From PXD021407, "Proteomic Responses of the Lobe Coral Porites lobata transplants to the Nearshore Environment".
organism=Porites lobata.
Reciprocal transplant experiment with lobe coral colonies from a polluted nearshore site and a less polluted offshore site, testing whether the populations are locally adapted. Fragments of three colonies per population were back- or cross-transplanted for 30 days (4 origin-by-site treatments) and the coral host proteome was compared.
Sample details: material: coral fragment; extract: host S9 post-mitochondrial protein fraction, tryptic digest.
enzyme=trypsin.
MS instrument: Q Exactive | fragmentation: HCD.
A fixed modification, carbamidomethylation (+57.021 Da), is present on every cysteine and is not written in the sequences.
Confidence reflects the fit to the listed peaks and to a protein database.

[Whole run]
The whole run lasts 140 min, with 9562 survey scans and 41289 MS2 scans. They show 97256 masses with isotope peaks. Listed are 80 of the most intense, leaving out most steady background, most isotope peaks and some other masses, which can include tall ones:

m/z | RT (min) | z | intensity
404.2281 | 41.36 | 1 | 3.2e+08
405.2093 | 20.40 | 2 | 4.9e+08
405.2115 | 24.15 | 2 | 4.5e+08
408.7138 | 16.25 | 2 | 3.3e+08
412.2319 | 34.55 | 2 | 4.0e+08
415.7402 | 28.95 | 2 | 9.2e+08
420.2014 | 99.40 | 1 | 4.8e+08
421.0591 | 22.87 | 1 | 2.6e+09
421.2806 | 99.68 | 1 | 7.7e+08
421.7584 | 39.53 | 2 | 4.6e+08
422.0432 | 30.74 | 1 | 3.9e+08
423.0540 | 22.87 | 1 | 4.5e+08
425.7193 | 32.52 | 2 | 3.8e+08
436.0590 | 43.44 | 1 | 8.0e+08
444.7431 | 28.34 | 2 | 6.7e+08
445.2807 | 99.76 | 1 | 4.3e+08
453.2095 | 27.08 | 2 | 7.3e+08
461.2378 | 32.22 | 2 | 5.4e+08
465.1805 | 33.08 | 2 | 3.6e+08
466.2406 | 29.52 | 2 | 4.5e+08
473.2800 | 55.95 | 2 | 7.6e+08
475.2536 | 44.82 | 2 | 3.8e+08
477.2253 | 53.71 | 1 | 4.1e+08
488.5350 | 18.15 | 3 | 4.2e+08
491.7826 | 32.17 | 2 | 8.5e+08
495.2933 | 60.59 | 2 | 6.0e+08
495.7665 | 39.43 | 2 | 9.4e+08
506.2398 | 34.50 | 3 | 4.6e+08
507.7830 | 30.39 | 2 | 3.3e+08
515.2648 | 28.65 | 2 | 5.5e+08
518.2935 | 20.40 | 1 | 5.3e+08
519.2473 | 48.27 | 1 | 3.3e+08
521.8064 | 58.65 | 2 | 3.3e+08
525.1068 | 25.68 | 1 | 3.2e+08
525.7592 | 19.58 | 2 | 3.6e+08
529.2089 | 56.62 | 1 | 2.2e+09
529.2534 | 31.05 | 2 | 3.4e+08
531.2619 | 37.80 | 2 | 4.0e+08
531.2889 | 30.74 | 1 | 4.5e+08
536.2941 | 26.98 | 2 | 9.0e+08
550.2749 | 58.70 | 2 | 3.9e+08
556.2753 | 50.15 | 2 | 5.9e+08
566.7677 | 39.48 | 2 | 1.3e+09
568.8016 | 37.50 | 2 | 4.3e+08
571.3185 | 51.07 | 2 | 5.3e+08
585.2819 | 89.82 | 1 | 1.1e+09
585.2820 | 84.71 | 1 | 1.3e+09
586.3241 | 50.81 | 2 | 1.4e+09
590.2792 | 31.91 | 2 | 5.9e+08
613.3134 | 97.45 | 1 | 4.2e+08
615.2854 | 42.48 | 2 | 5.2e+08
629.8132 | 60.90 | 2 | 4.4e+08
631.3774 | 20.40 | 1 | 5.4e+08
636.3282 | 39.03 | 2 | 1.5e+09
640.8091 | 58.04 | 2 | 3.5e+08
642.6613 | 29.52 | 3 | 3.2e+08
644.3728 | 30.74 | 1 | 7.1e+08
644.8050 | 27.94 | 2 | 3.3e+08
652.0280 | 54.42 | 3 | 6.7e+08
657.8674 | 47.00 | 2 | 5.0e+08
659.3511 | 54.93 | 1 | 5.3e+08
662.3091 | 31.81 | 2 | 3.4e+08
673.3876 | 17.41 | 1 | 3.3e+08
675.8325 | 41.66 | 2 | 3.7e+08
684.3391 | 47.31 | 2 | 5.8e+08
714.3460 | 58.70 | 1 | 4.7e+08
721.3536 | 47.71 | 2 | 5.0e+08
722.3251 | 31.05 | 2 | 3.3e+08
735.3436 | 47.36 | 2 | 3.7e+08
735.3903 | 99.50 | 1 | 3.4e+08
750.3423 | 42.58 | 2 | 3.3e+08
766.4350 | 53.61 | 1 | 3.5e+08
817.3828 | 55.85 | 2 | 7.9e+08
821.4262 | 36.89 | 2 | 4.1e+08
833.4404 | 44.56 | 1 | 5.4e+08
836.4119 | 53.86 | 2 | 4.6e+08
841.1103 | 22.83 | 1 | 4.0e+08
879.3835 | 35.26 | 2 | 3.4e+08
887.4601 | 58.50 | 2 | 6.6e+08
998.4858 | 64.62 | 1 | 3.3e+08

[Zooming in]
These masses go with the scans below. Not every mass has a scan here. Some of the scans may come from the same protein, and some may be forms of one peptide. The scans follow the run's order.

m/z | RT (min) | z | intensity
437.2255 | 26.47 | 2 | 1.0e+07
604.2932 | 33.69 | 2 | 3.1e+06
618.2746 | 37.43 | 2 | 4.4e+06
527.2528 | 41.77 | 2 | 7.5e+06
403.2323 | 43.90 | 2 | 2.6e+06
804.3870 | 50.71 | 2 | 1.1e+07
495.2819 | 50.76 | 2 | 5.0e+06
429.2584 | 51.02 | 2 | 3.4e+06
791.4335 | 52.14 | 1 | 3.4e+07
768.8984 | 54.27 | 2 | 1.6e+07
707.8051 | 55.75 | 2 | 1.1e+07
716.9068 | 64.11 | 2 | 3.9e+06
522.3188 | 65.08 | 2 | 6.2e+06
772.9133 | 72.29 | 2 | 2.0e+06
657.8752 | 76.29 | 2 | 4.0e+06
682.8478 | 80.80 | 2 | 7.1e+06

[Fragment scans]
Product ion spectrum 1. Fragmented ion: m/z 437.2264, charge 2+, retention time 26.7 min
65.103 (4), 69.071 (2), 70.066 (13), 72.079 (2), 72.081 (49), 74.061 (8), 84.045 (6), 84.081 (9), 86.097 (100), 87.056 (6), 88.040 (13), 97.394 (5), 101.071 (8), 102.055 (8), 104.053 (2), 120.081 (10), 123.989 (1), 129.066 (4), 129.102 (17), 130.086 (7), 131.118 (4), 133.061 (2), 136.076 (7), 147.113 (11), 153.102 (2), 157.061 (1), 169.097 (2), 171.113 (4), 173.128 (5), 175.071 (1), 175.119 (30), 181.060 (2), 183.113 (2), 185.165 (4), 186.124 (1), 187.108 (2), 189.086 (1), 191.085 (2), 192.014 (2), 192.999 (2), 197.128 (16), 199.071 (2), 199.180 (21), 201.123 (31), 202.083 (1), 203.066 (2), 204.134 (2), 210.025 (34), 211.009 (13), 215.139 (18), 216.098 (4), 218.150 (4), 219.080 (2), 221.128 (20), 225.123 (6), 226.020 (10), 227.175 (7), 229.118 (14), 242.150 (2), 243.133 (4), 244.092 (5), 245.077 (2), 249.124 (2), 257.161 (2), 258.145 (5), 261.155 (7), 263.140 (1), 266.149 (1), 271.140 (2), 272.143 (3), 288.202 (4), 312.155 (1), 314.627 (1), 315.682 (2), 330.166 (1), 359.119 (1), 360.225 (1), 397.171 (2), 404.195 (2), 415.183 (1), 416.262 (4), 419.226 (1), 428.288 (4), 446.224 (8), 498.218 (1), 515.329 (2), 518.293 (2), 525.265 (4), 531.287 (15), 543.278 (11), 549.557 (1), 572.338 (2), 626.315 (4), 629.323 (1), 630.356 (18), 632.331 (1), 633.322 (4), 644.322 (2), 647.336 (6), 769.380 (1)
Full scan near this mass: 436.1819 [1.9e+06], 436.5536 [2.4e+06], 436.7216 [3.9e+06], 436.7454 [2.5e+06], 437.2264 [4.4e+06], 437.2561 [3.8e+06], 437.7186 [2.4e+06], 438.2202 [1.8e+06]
Fragment assignments: 175.12 = y1 +R | 288.20 = y2 +L | 416.26 = y3 +Q | 515.33 = y4 +V | 630.36 = y5 +D | 315.68 = y5^2+ | 244.09 = b2 +NE | 359.12 = b3 +D | 87.06 = a1 | 216.10 = a2 | 72.08 = imm. V | 84.05 = imm. E-H2O | 86.10 = imm. L/I | 88.04 = imm. D | 101.07 = imm. Q | 102.06 = imm. E
Candidates, best first:
1. NEDVQLR, probability 55%

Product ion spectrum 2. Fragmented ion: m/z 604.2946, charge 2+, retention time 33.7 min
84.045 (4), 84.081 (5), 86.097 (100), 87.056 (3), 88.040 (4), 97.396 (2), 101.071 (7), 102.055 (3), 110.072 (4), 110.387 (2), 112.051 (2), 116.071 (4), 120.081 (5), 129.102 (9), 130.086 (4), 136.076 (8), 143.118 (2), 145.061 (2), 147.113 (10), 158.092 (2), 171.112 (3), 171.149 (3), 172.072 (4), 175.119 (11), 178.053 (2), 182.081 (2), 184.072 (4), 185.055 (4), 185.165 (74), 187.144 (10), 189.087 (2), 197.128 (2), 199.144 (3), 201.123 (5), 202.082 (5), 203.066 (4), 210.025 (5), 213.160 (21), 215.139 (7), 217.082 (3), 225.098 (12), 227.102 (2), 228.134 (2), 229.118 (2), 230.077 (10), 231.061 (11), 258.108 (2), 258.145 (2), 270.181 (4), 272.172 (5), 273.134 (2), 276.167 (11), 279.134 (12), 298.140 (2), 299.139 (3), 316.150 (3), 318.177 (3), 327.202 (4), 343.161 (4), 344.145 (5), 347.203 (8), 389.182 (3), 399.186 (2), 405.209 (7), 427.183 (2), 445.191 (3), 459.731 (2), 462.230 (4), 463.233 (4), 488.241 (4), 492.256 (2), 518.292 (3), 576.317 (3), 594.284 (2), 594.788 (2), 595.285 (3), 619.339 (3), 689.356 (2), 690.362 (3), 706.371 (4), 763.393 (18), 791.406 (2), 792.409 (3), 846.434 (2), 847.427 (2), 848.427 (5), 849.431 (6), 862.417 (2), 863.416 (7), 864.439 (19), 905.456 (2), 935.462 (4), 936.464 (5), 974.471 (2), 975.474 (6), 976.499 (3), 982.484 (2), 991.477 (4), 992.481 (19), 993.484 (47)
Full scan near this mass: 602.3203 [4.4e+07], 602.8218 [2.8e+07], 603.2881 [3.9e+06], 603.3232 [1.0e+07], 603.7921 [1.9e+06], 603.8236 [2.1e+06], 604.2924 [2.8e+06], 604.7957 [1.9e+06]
Fragment assignments: 147.11 = y1 +K | 318.18 = y3 +GN | 405.21 = y4 +S | 518.29 = y5 +L | 619.34 = y6 +T | 706.37 = y7 +S | 763.39 = y8 +G | 864.44 = y9 +T | 231.06 = b2 +DD | 344.15 = b3 +L | 445.19 = b4 +T | 129.10 = y1-H2O | 130.09 = y1-NH3 | 846.43 = y9-H2O | 427.18 = b4-H2O | 88.04 = a1 | 203.07 = a2 | 316.15 = a3 | 595.29 = precursor-H2O^2+ | 258.15 = LSG internal | 84.08 = imm. K-NH3 | 86.10 = imm. L/I | 87.06 = imm. N
Candidates, best first:
1. DDLTGSTLSGNK, probability 99%

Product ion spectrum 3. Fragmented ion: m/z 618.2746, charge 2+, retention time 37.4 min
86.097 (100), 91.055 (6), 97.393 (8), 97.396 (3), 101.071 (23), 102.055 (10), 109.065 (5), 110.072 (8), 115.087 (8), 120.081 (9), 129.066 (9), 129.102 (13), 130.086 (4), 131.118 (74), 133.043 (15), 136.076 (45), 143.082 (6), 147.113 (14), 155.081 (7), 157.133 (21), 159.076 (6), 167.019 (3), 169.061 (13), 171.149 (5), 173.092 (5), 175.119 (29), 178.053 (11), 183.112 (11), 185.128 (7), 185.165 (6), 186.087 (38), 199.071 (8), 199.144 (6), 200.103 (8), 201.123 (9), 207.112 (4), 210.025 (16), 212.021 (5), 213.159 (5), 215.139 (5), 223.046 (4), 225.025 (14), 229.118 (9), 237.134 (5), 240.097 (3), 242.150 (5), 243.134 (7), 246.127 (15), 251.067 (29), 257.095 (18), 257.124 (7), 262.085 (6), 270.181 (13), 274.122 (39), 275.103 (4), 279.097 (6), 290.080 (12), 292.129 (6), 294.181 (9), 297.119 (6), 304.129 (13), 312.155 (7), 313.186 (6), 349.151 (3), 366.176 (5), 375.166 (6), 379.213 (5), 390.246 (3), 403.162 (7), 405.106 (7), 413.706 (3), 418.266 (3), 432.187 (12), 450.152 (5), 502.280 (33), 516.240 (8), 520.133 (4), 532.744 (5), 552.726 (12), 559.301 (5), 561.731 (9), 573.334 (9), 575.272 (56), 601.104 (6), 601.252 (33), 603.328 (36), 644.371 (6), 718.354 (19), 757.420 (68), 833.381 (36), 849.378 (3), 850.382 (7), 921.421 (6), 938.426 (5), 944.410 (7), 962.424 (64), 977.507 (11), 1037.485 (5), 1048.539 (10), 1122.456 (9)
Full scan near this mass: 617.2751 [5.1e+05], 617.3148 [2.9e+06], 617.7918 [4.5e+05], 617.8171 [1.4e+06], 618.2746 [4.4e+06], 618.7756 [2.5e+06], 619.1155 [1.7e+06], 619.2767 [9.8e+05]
Fragment assignments: 175.12 = y1 +R | 502.28 = y4 +PMV | 603.33 = y5 +T | 718.35 = y6 +D | 833.38 = y7 +D | 962.42 = y8 +E | 1122.46 = y9 +C | 561.73 = y9^2+ | 274.12 = b2 +LC | 403.16 = b3 +E | 944.41 = y8-H2O | 552.73 = y9-H2O^2+ | 246.13 = a2 | 375.17 = a3 | 405.11 = CED internal | 520.13 = CEDD internal | 86.10 = imm. L/I | 102.06 = imm. E | 133.04 = imm. C(cam)
Candidates, best first:
1. LCEDDTPMVR, probability 98%

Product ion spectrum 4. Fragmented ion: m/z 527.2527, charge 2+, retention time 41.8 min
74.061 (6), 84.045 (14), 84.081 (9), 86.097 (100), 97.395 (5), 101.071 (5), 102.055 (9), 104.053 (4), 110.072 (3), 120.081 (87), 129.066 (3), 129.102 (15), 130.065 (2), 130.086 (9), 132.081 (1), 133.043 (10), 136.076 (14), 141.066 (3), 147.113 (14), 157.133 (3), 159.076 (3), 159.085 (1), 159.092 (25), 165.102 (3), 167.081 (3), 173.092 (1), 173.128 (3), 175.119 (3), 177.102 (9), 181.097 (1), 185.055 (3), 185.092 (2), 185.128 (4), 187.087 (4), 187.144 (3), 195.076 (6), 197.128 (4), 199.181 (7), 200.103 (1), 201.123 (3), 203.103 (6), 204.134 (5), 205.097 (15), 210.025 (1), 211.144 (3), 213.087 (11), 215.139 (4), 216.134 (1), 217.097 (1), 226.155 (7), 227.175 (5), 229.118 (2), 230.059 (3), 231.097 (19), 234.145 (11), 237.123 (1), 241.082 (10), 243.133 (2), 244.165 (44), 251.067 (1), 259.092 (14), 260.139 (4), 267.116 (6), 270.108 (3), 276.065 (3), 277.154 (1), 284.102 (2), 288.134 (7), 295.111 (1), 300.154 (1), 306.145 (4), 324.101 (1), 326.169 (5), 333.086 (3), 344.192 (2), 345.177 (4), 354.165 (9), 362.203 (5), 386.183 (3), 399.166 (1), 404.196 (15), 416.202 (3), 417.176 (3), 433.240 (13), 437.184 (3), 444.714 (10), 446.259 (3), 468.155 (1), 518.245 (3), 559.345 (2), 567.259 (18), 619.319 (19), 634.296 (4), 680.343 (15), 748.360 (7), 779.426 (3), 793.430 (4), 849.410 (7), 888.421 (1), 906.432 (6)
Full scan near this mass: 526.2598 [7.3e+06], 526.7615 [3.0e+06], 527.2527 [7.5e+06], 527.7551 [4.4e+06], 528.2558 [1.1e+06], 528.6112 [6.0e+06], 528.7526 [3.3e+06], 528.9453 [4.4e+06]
Fragment assignments: 147.11 = y1 +K | 234.15 = y2 +S | 362.20 = y3 +Q | 433.24 = y4 +A | 619.32 = y5 +W | 748.36 = y6 +E | 849.41 = y7 +T | 906.43 = y8 +G | 205.10 = b2 +FG | 306.15 = b3 +T | 129.10 = y1-H2O | 130.09 = y1-NH3 | 216.13 = y2-H2O | 344.19 = y3-H2O | 345.18 = y3-NH3 | 416.20 = y7-H2O^2+ | 888.42 = y8-H2O | 444.71 = y8-H2O^2+ | 187.09 = b2-H2O | 288.13 = b3-H2O | 417.18 = b4-H2O | 177.10 = a2 | 518.25 = precursor-H2O^2+ | 386.18 = WAQ internal | 74.06 = imm. T | 84.05 = imm. E-H2O | 84.08 = imm. K-NH3 | 101.07 = imm. Q | 102.06 = imm. E | 120.08 = imm. F | 159.09 = imm. W
Candidates, best first:
1. FGTEWAQSK, probability 99%
Likely co-fragmented peptide: CDGYILEGK [z=2] - 204.13 = y2 | 276.07 = b2 | 333.09 = b3 | 446.26 = y4 | 559.35 = y5 | 779.43 = y7

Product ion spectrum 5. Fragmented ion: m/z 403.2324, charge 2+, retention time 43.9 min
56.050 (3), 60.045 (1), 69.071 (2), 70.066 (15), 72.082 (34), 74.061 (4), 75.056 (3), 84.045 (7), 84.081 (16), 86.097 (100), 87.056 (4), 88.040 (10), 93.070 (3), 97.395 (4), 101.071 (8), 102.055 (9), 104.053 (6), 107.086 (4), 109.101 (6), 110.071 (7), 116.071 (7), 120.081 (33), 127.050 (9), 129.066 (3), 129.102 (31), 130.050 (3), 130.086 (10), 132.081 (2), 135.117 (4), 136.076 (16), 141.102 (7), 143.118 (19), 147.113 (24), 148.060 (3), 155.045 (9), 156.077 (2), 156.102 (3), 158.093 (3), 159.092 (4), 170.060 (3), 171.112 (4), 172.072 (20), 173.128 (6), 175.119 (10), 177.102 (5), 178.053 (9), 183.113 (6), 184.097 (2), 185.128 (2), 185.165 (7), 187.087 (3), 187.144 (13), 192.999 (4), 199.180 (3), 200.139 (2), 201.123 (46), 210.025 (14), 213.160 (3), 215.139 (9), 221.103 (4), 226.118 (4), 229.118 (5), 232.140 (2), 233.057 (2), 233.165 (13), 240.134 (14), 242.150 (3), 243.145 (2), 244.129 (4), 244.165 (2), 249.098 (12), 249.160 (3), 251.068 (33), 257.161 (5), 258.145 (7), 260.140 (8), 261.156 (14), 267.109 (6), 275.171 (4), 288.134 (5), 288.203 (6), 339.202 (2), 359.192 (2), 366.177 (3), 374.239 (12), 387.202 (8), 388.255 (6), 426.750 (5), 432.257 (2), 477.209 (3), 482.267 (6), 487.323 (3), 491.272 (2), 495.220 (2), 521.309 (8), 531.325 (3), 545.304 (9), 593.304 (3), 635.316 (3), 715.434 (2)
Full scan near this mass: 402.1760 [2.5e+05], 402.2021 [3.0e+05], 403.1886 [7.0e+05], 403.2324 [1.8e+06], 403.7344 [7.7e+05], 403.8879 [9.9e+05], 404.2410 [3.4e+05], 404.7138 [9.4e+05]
Fragment assignments: 147.11 = y1 +K | 261.16 = y2 +N | 374.24 = y3 +L | 521.31 = y4 +F | 172.07 = b2 +GN | 545.30 = b5 +LFL | 129.10 = y1-H2O | 130.09 = y1-NH3 | 243.15 = y2-H2O | 244.13 = y2-NH3 | 155.05 = b2-NH3 | 257.16 = a3 | 84.08 = imm. K-NH3 | 86.10 = imm. L/I | 87.06 = imm. N | 120.08 = imm. F
Candidates, best first:
1. GNLFLNK, probability 95%
Likely co-fragmented peptide: DLEHVEVLQK [z=3] - 229.12 = b2 | 275.17 = y2 | 388.26 = y3 | 487.32 = y4 | 495.22 = b4 | 715.43 = y6

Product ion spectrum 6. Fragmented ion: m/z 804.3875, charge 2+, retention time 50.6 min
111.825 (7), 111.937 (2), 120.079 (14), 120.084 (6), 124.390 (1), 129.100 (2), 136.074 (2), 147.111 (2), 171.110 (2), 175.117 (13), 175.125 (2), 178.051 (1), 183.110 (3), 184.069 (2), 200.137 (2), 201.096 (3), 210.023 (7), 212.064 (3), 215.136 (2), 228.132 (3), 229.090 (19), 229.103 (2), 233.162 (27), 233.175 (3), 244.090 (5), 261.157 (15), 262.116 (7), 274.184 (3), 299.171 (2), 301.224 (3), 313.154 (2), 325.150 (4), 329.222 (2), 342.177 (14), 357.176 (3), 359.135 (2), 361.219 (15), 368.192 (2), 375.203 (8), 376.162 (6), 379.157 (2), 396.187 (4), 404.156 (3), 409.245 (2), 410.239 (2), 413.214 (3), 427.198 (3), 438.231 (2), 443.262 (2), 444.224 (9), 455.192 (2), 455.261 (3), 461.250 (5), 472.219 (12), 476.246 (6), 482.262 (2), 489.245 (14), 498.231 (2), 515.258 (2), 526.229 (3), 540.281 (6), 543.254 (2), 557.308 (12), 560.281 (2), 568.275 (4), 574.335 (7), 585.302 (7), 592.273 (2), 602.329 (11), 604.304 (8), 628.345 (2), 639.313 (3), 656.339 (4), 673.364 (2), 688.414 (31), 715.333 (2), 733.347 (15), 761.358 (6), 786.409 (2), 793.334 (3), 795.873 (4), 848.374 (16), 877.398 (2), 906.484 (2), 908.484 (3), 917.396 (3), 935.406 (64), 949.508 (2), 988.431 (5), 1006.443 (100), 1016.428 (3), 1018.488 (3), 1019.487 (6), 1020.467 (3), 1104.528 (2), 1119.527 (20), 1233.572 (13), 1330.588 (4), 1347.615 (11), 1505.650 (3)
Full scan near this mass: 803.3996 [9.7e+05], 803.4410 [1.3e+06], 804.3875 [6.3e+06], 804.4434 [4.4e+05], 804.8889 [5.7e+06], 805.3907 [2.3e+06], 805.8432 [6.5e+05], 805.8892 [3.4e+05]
Fragment assignments: 175.12 = y1 +R | 274.18 = y2 +V | 361.22 = y3 +S | 476.25 = y4 +D | 604.30 = y5 +Q | 733.35 = y6 +E | 848.37 = y7 +D | 935.41 = y8 +S | 1006.44 = y9 +A | 1119.53 = y10 +L | 1233.57 = y11 +N | 1347.62 = y12 +N | 261.16 = b2 +LF | 375.20 = b3 +N | 489.25 = b4 +N | 602.33 = b5 +L | 673.36 = b6 +A | 715.33 = y6-H2O | 917.40 = y8-H2O | 988.43 = y9-H2O | 1330.59 = y12-NH3 | 472.22 = b4-NH3 | 585.30 = b5-NH3 | 656.34 = b6-NH3 | 233.16 = a2 | 461.25 = a4 | 574.34 = a5 | 795.87 = precursor-NH3^2+ | 228.13 = NL internal | 299.17 = NLA internal | 342.18 = NNL internal | 376.16 = FNN internal | 413.21 = NNLA internal | 120.08 = imm. F
Candidates, best first:
1. LFNNLASDEQDSVR, probability 99%

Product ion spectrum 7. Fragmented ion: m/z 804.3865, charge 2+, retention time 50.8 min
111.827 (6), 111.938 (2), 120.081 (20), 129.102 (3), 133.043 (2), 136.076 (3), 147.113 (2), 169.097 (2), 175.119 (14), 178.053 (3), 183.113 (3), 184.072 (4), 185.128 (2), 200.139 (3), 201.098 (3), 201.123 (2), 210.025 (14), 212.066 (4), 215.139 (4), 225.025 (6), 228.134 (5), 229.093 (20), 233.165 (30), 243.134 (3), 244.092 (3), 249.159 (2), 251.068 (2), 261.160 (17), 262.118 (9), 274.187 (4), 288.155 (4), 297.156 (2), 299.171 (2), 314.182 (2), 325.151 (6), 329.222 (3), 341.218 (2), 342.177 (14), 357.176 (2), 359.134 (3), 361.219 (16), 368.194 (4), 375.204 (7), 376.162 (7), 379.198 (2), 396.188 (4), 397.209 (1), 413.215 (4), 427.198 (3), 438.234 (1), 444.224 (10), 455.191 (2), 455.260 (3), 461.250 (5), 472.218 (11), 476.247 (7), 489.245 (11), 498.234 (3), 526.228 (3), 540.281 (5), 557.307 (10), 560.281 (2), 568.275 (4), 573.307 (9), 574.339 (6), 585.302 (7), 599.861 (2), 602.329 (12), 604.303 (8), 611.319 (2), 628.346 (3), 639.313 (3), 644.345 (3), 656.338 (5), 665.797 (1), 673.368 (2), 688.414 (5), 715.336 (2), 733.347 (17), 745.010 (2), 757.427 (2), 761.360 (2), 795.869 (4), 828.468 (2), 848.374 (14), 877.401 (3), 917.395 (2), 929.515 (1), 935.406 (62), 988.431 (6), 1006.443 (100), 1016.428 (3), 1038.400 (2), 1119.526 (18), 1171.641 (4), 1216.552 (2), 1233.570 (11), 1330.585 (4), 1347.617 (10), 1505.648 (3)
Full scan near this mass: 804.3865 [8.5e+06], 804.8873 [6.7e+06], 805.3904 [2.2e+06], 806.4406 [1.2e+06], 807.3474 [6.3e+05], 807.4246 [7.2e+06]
Same precursor as scan 6 and at about the same time. The peaks in common include scan 6's y5, y6, y7, y8, y9, y10, y11 and y12.
Fragment assignments: 175.12 = y1 +R | 274.19 = y2 +V | 361.22 = y3 +S | 476.25 = y4 +D | 604.30 = y5 +Q | 733.35 = y6 +E | 848.37 = y7 +D | 935.41 = y8 +S | 1006.44 = y9 +A | 1119.53 = y10 +L | 1233.57 = y11 +N | 1347.62 = y12 +N | 261.16 = b2 +LF | 375.20 = b3 +N | 489.25 = b4 +N | 602.33 = b5 +L | 673.37 = b6 +A | 715.34 = y6-H2O | 917.40 = y8-H2O | 988.43 = y9-H2O | 1216.55 = y11-NH3 | 1330.59 = y12-NH3 | 665.80 = y12-NH3^2+ | 472.22 = b4-NH3 | 585.30 = b5-NH3 | 656.34 = b6-NH3 | 233.17 = a2 | 461.25 = a4 | 795.87 = precursor-NH3^2+ | 185.13 = LA internal | 200.14 = NL-CO internal | 201.10 = NN-CO internal | 228.13 = NL internal | 229.09 = NN internal | 244.09 = QD internal | 262.12 = FN internal | 299.17 = NLA internal | 342.18 = NNL internal | 376.16 = FNN internal | 413.22 = NNLA internal | 120.08 = imm. F
Candidates, best first:
1. LFNNLASDEQDSVR, probability 99%

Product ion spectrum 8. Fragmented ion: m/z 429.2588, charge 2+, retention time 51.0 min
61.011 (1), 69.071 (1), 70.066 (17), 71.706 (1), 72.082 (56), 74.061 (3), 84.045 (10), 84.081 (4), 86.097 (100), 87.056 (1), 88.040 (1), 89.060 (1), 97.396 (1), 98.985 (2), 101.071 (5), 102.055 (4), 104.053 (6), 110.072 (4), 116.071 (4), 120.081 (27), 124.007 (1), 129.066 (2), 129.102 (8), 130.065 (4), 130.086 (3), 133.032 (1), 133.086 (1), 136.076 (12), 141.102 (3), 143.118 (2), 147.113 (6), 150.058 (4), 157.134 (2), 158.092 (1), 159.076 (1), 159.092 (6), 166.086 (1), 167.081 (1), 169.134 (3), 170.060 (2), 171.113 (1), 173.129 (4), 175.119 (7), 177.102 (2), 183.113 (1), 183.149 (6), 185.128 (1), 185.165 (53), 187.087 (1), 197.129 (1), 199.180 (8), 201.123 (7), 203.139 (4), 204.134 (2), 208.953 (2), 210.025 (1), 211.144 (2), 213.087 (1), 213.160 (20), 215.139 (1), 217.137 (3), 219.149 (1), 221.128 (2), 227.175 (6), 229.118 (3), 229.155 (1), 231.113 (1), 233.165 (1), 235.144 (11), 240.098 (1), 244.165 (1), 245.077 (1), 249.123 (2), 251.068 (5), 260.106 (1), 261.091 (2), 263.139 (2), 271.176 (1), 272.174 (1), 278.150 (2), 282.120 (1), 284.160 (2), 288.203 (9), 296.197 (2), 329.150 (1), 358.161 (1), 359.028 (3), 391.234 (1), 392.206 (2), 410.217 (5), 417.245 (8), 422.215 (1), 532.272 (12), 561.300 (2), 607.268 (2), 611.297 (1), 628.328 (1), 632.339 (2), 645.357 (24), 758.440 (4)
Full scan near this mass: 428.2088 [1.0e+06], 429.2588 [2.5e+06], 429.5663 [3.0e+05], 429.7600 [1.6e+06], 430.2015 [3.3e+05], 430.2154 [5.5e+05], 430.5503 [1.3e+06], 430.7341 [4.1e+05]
Fragment assignments: 175.12 = y1 +R | 288.20 = y2 +L | 417.25 = y3 +E | 532.27 = y4 +D | 645.36 = y5 +I | 758.44 = y6 +L | 213.16 = b2 +VL | 158.09 = y1-NH3 | 271.18 = y2-NH3 | 628.33 = y5-NH3 | 185.17 = a2 | 199.18 = LI-CO internal | 201.12 = ID-CO internal | 227.18 = LI internal | 229.12 = ID internal | 245.08 = DE internal | 358.16 = IDE internal | 72.08 = imm. V | 84.05 = imm. E-H2O | 86.10 = imm. L/I | 88.04 = imm. D | 102.06 = imm. E
Candidates, best first:
1. VLIDELR, probability 98%

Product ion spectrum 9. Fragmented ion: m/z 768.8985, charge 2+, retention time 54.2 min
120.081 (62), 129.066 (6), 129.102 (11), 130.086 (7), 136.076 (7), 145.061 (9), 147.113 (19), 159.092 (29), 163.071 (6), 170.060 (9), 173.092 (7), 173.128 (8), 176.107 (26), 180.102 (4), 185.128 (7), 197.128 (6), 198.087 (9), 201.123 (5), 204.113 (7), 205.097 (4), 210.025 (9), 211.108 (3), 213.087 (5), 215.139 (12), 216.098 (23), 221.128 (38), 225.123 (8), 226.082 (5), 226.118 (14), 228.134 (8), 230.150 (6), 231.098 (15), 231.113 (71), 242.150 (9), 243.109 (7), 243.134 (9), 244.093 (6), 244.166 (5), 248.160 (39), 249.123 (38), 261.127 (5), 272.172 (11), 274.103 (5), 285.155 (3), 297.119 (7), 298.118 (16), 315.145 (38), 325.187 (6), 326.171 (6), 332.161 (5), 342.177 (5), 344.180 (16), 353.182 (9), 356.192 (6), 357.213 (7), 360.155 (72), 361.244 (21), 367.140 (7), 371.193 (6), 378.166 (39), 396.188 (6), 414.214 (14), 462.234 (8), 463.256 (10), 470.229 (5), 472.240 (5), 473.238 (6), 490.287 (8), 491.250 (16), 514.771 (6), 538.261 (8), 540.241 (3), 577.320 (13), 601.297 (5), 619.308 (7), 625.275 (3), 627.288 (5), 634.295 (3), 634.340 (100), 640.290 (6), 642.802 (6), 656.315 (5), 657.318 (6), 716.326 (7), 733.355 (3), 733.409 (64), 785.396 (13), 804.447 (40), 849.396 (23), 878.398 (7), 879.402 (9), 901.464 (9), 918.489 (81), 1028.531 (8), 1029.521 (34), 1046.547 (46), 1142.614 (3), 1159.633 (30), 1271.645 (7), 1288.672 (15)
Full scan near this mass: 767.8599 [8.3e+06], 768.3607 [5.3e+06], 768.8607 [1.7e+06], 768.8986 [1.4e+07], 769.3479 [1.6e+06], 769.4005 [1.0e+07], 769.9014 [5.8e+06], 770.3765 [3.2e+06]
Fragment assignments: 147.11 = y1 +K | 248.16 = y2 +T | 361.24 = y3 +I | 490.29 = y4 +E | 577.32 = y5 +S | 634.34 = y6 +G | 733.41 = y7 +V | 804.45 = y8 +A | 918.49 = y9 +N | 1046.55 = y10 +Q | 1159.63 = y11 +L | 1288.67 = y12 +E | 249.12 = b2 +FT | 378.17 = b3 +E | 491.25 = b4 +L | 619.31 = b5 +Q | 733.36 = b6 +N | 129.10 = y1-H2O | 130.09 = y1-NH3 | 230.15 = y2-H2O | 901.46 = y9-NH3 | 1028.53 = y10-H2O | 1029.52 = y10-NH3 | 514.77 = y10-H2O^2+ | 1142.61 = y11-NH3 | 231.11 = b2-H2O | 360.16 = b3-H2O | 473.24 = b4-H2O | 601.30 = b5-H2O | 716.33 = b6-NH3 | 221.13 = a2 | 463.26 = a4 | 145.06 = GS internal | 197.13 = IT-H2O internal | 213.09 = TE-H2O internal | 215.14 = IT internal | 225.12 = EL-H2O internal | 228.13 = AVG internal | 231.10 = TE internal | 242.15 = LQ internal | 243.11 = QN internal | 243.13 = EL internal | 274.10 = GSE internal | 285.16 = NAV internal | 326.17 = TEL-H2O internal | 342.18 = NAVG internal | 344.18 = TEL internal | 353.18 = ELQ-H2O internal | 356.19 = LQN internal | 371.19 = ELQ internal | 472.24 = TELQ internal | 120.08 = imm. F
Candidates, best first:
1. FTELQNAVGSEITK, probability 99%

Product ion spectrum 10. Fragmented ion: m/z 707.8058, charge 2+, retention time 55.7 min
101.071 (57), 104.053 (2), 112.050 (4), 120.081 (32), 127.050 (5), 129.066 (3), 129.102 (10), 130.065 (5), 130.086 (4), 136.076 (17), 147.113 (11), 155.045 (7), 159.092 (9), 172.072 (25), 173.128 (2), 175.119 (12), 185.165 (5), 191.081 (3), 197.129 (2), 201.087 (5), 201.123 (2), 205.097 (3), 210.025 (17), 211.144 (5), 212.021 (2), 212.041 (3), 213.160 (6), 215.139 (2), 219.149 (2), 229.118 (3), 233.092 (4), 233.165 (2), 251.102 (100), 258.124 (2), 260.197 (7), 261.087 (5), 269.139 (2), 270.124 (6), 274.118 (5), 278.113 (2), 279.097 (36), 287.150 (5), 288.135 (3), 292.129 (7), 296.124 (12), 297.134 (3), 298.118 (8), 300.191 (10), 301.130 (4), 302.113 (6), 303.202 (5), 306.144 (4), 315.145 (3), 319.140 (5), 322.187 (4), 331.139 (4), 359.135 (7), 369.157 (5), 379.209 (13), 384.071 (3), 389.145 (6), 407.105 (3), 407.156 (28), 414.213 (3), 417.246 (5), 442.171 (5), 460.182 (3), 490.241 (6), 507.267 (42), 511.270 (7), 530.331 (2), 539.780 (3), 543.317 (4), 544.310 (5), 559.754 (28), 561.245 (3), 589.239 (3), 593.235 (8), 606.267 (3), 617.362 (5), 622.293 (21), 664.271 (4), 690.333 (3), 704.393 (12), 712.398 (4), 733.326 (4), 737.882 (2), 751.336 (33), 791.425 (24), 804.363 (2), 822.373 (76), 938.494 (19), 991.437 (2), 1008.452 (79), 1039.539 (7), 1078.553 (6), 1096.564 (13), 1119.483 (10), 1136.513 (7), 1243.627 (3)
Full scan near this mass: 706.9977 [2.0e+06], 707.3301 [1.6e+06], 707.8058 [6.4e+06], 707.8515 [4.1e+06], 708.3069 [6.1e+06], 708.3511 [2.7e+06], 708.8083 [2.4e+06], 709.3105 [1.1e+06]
Fragment assignments: 175.12 = y1 +R | 322.19 = y2 +F | 379.21 = y3 +G | 507.27 = y4 +Q | 622.29 = y5 +D | 751.34 = y6 +E | 822.37 = y7 +A | 1008.45 = y8 +W | 1136.51 = y9 +Q | 279.10 = b2 +DY | 407.16 = b3 +Q | 593.24 = b4 +W | 664.27 = b5 +A | 490.24 = y4-NH3 | 733.33 = y6-H2O | 804.36 = y7-H2O | 1119.48 = y9-NH3 | 559.75 = y9-H2O^2+ | 261.09 = b2-H2O | 389.15 = b3-H2O | 251.10 = a2 | 201.09 = AE internal | 205.10 = GF internal | 258.12 = WA internal | 287.15 = QW-CO internal | 292.13 = YQ internal | 315.15 = QW internal | 101.07 = imm. Q | 120.08 = imm. F | 136.08 = imm. Y | 159.09 = imm. W
Candidates, best first:
1. DYQWAEDQGFR, probability 99%

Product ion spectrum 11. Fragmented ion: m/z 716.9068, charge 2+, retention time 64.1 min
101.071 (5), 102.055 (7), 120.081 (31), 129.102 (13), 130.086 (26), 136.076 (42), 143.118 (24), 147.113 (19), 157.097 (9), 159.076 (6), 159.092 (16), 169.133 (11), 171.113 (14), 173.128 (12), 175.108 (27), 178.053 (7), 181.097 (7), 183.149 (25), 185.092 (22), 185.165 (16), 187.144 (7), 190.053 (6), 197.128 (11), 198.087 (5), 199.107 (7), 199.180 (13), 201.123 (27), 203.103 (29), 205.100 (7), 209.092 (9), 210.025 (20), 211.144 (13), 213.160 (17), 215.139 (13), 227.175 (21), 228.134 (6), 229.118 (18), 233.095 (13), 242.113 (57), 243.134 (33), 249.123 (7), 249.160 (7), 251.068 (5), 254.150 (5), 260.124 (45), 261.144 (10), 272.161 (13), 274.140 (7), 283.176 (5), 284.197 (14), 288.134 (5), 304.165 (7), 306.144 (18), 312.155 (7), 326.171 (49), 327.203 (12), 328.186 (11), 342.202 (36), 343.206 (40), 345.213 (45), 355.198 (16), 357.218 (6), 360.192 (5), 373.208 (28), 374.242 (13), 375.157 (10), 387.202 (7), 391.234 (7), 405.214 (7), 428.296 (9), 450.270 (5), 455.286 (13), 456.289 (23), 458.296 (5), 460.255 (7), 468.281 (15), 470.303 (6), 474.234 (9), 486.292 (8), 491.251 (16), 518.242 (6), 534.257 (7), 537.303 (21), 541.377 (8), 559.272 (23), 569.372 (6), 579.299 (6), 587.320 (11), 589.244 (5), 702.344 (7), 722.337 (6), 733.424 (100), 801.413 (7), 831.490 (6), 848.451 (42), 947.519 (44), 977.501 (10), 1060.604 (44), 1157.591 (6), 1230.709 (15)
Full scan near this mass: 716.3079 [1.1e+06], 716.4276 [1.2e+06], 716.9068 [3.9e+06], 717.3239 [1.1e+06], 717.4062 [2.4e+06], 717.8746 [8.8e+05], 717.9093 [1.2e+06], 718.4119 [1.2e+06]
Fragment assignments: 147.11 = y1 +K | 374.24 = y3 +NI | 537.30 = y4 +Y | 733.42 = y6 +PV | 848.45 = y7 +D | 947.52 = y8 +V | 1060.60 = y9 +L | 1230.71 = y11 +GI | 203.10 = b2 +TT | 260.12 = b3 +G | 373.21 = b4 +I | 486.29 = b5 +L | 129.10 = y1-H2O | 130.09 = y1-NH3 | 185.09 = b2-H2O | 242.11 = b3-H2O | 355.20 = b4-H2O | 468.28 = b5-H2O | 175.11 = a2 | 345.21 = a4 | 458.30 = a5 | 254.15 = TGI-H2O internal | 272.16 = TGI internal | 284.20 = GIL internal | 312.16 = VDP internal | 328.19 = LVD internal | 360.19 = PVY internal | 474.23 = PVYN internal | 587.32 = PVYNI internal | 136.08 = imm. Y
Candidates, best first:
1. TTGILVDPVYNIK, probability 99%

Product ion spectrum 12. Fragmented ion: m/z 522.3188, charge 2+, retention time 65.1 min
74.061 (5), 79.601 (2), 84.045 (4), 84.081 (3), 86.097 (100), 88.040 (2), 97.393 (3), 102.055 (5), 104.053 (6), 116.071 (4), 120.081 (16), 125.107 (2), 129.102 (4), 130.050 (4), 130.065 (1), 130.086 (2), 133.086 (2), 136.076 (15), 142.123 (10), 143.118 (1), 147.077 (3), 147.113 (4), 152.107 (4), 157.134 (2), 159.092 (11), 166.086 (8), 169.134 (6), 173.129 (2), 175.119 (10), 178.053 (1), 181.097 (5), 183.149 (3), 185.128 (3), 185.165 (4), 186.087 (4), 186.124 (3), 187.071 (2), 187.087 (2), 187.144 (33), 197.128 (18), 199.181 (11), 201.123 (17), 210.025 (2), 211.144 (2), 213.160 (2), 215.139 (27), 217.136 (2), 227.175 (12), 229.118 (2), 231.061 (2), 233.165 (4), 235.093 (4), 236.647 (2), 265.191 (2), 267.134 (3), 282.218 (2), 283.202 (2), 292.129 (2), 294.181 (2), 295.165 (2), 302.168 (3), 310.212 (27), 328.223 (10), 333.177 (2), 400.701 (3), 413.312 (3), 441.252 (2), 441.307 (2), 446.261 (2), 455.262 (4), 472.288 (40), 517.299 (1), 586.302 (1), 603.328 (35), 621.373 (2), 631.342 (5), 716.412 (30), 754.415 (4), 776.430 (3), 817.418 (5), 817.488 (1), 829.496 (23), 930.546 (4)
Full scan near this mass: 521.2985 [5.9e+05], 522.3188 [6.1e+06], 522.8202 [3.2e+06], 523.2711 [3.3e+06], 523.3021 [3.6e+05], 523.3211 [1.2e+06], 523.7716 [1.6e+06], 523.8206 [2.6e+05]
Fragment assignments: 175.12 = y1 +R | 472.29 = y4 +PTV | 236.65 = y4^2+ | 603.33 = y5 +M | 302.17 = y5^2+ | 716.41 = y6 +L | 829.50 = y7 +L | 930.55 = y8 +T | 215.14 = b2 +LT | 328.22 = b3 +L | 441.31 = b4 +L | 455.26 = y4-NH3 | 586.30 = y5-NH3 | 197.13 = b2-H2O | 310.21 = b3-H2O | 187.14 = a2 | 413.31 = a4 | 173.13 = TV-CO internal | 199.18 = LL-CO internal | 201.12 = TV internal | 227.18 = LL internal | 74.06 = imm. T | 86.10 = imm. L/I | 104.05 = imm. M
Candidates, best first:
1. LTLLMPTVR, probability 99%

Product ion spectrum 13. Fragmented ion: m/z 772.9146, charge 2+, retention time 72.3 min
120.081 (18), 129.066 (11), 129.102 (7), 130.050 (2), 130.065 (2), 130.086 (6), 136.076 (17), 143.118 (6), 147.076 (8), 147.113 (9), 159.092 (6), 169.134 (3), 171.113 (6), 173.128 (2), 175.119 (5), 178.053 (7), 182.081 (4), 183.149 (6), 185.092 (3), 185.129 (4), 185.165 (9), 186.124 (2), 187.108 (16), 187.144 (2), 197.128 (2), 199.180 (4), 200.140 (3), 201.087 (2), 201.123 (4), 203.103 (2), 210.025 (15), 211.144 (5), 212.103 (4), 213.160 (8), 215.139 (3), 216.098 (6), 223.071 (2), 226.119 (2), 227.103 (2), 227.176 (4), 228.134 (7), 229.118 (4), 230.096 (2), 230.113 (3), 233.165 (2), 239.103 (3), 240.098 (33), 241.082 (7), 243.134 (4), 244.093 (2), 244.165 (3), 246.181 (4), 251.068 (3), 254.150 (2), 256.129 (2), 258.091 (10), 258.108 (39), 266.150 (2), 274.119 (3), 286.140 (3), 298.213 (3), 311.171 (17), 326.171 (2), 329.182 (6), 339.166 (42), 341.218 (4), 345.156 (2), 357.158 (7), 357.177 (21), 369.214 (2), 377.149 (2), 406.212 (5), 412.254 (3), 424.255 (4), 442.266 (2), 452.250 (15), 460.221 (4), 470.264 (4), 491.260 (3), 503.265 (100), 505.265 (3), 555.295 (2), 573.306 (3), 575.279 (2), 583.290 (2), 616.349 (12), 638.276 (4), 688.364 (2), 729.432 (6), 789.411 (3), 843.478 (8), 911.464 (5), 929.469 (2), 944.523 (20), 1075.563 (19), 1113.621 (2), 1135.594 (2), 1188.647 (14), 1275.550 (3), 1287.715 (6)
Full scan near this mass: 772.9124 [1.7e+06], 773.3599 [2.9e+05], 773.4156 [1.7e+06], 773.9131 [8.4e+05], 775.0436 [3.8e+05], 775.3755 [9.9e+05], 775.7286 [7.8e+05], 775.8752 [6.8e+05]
Fragment assignments: 147.11 = y1 +K | 246.18 = y2 +V | 406.21 = y3 +C | 503.27 = y4 +P | 616.35 = y5 +L | 729.43 = y6 +L | 843.48 = y7 +N | 944.52 = y8 +T | 1075.56 = y9 +M | 1188.65 = y10 +L | 1287.72 = y11 +V | 258.11 = b2 +EQ | 357.18 = b3 +V | 470.26 = b4 +L | 929.47 = b8 | 129.10 = y1-H2O | 130.09 = y1-NH3 | 240.10 = b2-H2O | 241.08 = b2-NH3 | 339.17 = b3-H2O | 452.25 = b4-H2O | 583.29 = b5-H2O | 911.46 = b8-H2O | 230.11 = a2 | 329.18 = a3 | 442.27 = a4 | 183.15 = LP-CO internal | 185.17 = VL-CO internal | 199.18 = LL-CO internal | 200.14 = QV-CO internal | 211.14 = LP internal | 213.16 = VL internal | 216.10 = TN internal | 227.18 = LL internal | 228.13 = QV internal | 230.10 = PC-CO internal | 258.09 = PC internal | 341.22 = QVL internal | 357.16 = PCV internal | 460.22 = LMTN internal
Candidates, best first:
1. EQVLMTNLLPCVK, probability 99%

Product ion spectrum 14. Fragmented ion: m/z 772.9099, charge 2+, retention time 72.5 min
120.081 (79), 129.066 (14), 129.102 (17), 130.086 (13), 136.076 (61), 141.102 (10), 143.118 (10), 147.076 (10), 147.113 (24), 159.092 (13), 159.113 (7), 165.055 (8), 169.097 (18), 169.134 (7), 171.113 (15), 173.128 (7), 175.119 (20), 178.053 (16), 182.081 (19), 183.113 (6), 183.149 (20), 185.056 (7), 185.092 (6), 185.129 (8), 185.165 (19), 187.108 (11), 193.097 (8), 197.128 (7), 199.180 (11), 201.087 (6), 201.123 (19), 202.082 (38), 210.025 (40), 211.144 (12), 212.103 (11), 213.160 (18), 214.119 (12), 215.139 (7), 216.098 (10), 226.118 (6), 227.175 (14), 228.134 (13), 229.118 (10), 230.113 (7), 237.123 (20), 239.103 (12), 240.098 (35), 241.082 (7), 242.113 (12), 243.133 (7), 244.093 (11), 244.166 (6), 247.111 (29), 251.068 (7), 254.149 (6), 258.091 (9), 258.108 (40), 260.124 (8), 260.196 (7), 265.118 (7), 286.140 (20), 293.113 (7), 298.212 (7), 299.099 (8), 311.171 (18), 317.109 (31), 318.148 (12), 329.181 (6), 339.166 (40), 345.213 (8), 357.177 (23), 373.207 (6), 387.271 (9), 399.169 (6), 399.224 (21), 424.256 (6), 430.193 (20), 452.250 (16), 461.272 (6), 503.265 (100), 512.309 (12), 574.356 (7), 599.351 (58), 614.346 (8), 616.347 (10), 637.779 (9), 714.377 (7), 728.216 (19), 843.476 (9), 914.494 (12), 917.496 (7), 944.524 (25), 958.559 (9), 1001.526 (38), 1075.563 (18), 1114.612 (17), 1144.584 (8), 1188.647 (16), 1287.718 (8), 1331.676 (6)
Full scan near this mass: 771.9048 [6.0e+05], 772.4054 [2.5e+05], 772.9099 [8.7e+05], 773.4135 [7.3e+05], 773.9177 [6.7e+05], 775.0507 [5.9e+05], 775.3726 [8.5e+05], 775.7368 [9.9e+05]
The same precursor as scan 13 and at about the same time. The peaks in common include that scan's y1, y4, y5, y7, y8, y9, y10 and y11.
Fragment assignments: 147.11 = y1 +K | 503.27 = y4 +PCV | 616.35 = y5 +L | 843.48 = y7 +NL | 944.52 = y8 +T | 1075.56 = y9 +M | 1188.65 = y10 +L | 1287.72 = y11 +V | 258.11 = b2 +EQ | 357.18 = b3 +V | 129.10 = y1-H2O | 130.09 = y1-NH3 | 240.10 = b2-H2O | 241.08 = b2-NH3 | 339.17 = b3-H2O | 452.25 = b4-H2O | 230.11 = a2 | 329.18 = a3
Candidates, best first:
1. EQVLMTNLLPCVK, probability 99%
Likely co-fragmented peptide: NSDLLSSLDPDIVR [z=2] - 175.12 = y1 | 202.08 = b2 | 317.11 = b3 | 387.27 = y3 | 430.19 = b4 | 599.35 = y5 | 714.38 = y6 | 914.49 = y8 | 1001.53 = y9 | 1114.61 = y10

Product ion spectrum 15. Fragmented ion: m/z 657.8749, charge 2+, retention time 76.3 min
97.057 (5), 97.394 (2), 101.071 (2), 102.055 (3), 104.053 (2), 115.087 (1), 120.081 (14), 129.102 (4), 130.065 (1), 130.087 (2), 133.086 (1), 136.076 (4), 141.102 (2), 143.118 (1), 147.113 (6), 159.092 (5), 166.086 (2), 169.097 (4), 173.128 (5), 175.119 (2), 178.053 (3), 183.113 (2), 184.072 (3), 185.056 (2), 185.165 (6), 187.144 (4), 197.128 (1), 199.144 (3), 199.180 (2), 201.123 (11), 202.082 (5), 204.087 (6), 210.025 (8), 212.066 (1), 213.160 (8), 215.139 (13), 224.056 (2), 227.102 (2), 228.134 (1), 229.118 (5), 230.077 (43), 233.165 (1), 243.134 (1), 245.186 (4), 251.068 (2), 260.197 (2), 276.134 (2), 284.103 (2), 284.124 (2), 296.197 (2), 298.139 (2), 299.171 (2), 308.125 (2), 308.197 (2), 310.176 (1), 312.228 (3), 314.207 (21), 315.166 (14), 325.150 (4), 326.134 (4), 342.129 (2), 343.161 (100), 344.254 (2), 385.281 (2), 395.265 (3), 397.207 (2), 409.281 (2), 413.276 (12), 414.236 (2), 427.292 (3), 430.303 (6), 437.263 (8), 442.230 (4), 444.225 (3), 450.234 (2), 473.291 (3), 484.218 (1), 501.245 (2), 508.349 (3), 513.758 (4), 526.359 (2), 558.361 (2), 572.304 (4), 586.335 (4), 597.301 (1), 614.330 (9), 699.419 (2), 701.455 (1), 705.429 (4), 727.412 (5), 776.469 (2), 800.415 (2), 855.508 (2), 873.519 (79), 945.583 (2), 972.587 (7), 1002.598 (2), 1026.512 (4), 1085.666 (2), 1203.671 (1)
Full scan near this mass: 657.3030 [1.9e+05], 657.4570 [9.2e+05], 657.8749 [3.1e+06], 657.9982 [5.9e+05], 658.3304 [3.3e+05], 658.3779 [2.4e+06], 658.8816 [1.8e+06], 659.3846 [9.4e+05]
Fragment assignments: 147.11 = y1 +K | 260.20 = y2 +L | 430.30 = y4 +GL | 558.36 = y5 +Q | 705.43 = y6 +F | 776.47 = y7 +A | 873.52 = y8 +P | 437.26 = y8^2+ | 972.59 = y9 +V | 1085.67 = y10 +L | 230.08 = b2 +ND | 343.16 = b3 +L | 442.23 = b4 +V | 129.10 = y1-H2O | 130.09 = y1-NH3 | 413.28 = y4-NH3 | 212.07 = b2-H2O | 325.15 = b3-H2O | 326.13 = b3-NH3 | 202.08 = a2 | 315.17 = a3 | 414.24 = a4 | 141.10 = PA-CO internal | 169.10 = PA internal | 185.17 = LV-CO internal | 197.13 = VP internal | 201.12 = DL-CO internal | 213.16 = LV internal | 229.12 = DL internal | 276.13 = FQ internal | 299.17 = QGL internal | 444.23 = PAFQ internal | 501.25 = PAFQG internal | 614.33 = PAFQGL internal | 101.07 = imm. Q | 120.08 = imm. F
Candidates, best first:
1. NDLVPAFQGLLK, probability 99%

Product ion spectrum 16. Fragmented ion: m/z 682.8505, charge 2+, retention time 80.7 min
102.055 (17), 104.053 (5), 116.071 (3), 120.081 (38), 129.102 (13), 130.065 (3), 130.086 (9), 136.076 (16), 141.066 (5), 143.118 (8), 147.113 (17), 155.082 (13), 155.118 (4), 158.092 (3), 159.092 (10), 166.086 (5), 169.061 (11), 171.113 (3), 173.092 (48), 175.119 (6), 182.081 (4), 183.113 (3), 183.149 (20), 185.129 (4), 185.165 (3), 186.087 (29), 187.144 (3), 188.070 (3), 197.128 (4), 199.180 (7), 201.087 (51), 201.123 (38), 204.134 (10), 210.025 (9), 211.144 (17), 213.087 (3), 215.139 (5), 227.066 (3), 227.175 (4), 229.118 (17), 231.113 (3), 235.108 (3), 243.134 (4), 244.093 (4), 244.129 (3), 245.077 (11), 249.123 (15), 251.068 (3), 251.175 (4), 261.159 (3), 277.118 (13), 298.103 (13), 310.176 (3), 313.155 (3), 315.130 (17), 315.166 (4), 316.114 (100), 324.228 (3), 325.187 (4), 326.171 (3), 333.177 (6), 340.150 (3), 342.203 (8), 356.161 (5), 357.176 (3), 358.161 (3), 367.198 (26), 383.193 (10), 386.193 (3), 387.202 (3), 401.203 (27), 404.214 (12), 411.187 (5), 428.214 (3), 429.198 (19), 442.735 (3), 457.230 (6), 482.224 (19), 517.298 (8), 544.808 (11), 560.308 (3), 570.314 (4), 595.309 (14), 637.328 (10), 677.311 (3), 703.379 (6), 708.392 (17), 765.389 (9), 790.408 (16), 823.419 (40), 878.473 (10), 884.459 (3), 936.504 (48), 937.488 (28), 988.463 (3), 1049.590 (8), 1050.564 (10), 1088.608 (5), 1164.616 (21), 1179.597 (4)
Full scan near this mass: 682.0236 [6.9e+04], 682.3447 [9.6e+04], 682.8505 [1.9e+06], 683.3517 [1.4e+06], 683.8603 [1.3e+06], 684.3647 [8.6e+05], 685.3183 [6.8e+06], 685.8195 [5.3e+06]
Fragment assignments: 147.11 = y1 +K | 310.18 = y2 +Y | 367.20 = y3 +G | 482.22 = y4 +D | 595.31 = y5 +I | 708.39 = y6 +I | 823.42 = y7 +D | 936.50 = y8 +I | 1049.59 = y9 +I | 1164.62 = y10 +D | 201.09 = b2 +AE | 316.11 = b3 +D | 429.20 = b4 +I | 129.10 = y1-H2O | 130.09 = y1-NH3 | 298.10 = b3-H2O | 411.19 = b4-H2O | 173.09 = a2 | 401.20 = a4 | 199.18 = II-CO internal | 201.12 = DI-CO internal | 227.07 = ED-H2O internal | 227.18 = II internal | 229.12 = DI internal | 245.08 = ED internal | 340.15 = EDI-H2O internal | 342.20 = DII internal | 358.16 = EDI internal | 457.23 = DIID internal | 102.06 = imm. E | 136.08 = imm. Y
Candidates, best first:
1. AEDIIDIIDGYK, probability 99%
Likely co-fragmented peptide: ANELFSWLAEGK [z=2] - 186.09 = b2 | 204.13 = y2 | 315.13 = b3 | 333.18 = y3 | 404.21 = y4 | 428.21 = b4 | 517.30 = y5 | 703.38 = y6 | 790.41 = y7 | 1050.56 = y9 | 1179.60 = y10

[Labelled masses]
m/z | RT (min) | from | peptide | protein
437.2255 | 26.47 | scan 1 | NEDVQLR (uncertain) | Protein phosphatase 2a regulatory subunit a (A0ABN8RLX2), if the peptide is right
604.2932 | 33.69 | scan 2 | DDLTGSTLSGNK | Tryptophan synthase beta chain-like PALP domain-containing protein (A0ABN8S057)
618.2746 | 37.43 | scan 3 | LCEDDTPMVR | Protein phosphatase 2a regulatory subunit a (A0ABN8RLX2)
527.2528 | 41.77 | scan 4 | FGTEWAQSK | Protein phosphatase 2a regulatory subunit a (A0ABN8RLX2)
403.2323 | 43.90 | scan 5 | GNLFLNK | Tryptophan synthase beta chain-like PALP domain-containing protein (A0ABN8S057)
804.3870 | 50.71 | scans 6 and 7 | LFNNLASDEQDSVR | Protein phosphatase 2a regulatory subunit a (A0ABN8RLX2)
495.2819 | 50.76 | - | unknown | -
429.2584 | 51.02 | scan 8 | VLIDELR | Protein phosphatase 2a regulatory subunit a (A0ABN8RLX2)
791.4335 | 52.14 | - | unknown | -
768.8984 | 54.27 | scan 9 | FTELQNAVGSEITK | Protein phosphatase 2a regulatory subunit a (A0ABN8RLX2)
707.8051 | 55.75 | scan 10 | DYQWAEDQGFR | Agmatinase (A0ABN8R6K3)
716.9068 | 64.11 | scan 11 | TTGILVDPVYNIK | Tryptophan synthase beta chain-like PALP domain-containing protein (A0ABN8S057)
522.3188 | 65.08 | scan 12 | LTLLMPTVR | Protein phosphatase 2a regulatory subunit a (A0ABN8RLX2)
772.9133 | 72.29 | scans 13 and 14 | EQVLMTNLLPCVK | Protein phosphatase 2a regulatory subunit a (A0ABN8RLX2)
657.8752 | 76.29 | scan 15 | NDLVPAFQGLLK | Protein phosphatase 2a regulatory subunit a (A0ABN8RLX2)
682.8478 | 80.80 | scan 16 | AEDIIDIIDGYK | Tryptophan synthase beta chain-like PALP domain-containing protein (A0ABN8S057)

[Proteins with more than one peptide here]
- Scans 2, 5, 11 and 16: 4 peptides of Tryptophan synthase beta chain-like PALP domain-containing protein (PLOB_00029777, A0ABN8S057). These scans cover residues 63-74, 135-141, 267-278 and 299-311 of its 374 residues.
- Scans 3, 4, 6, 7, 8, 9, 12, 13, 14 and 15: 8 peptides of Protein phosphatase 2a regulatory subunit a (PLOB_00021610, A0ABN8RLX2). These scans cover residues 30-36, 188-197, 223-236, 256-264, 282-307, 334-346 and 488-496 of its 612 residues. Scan 1 may belong here too.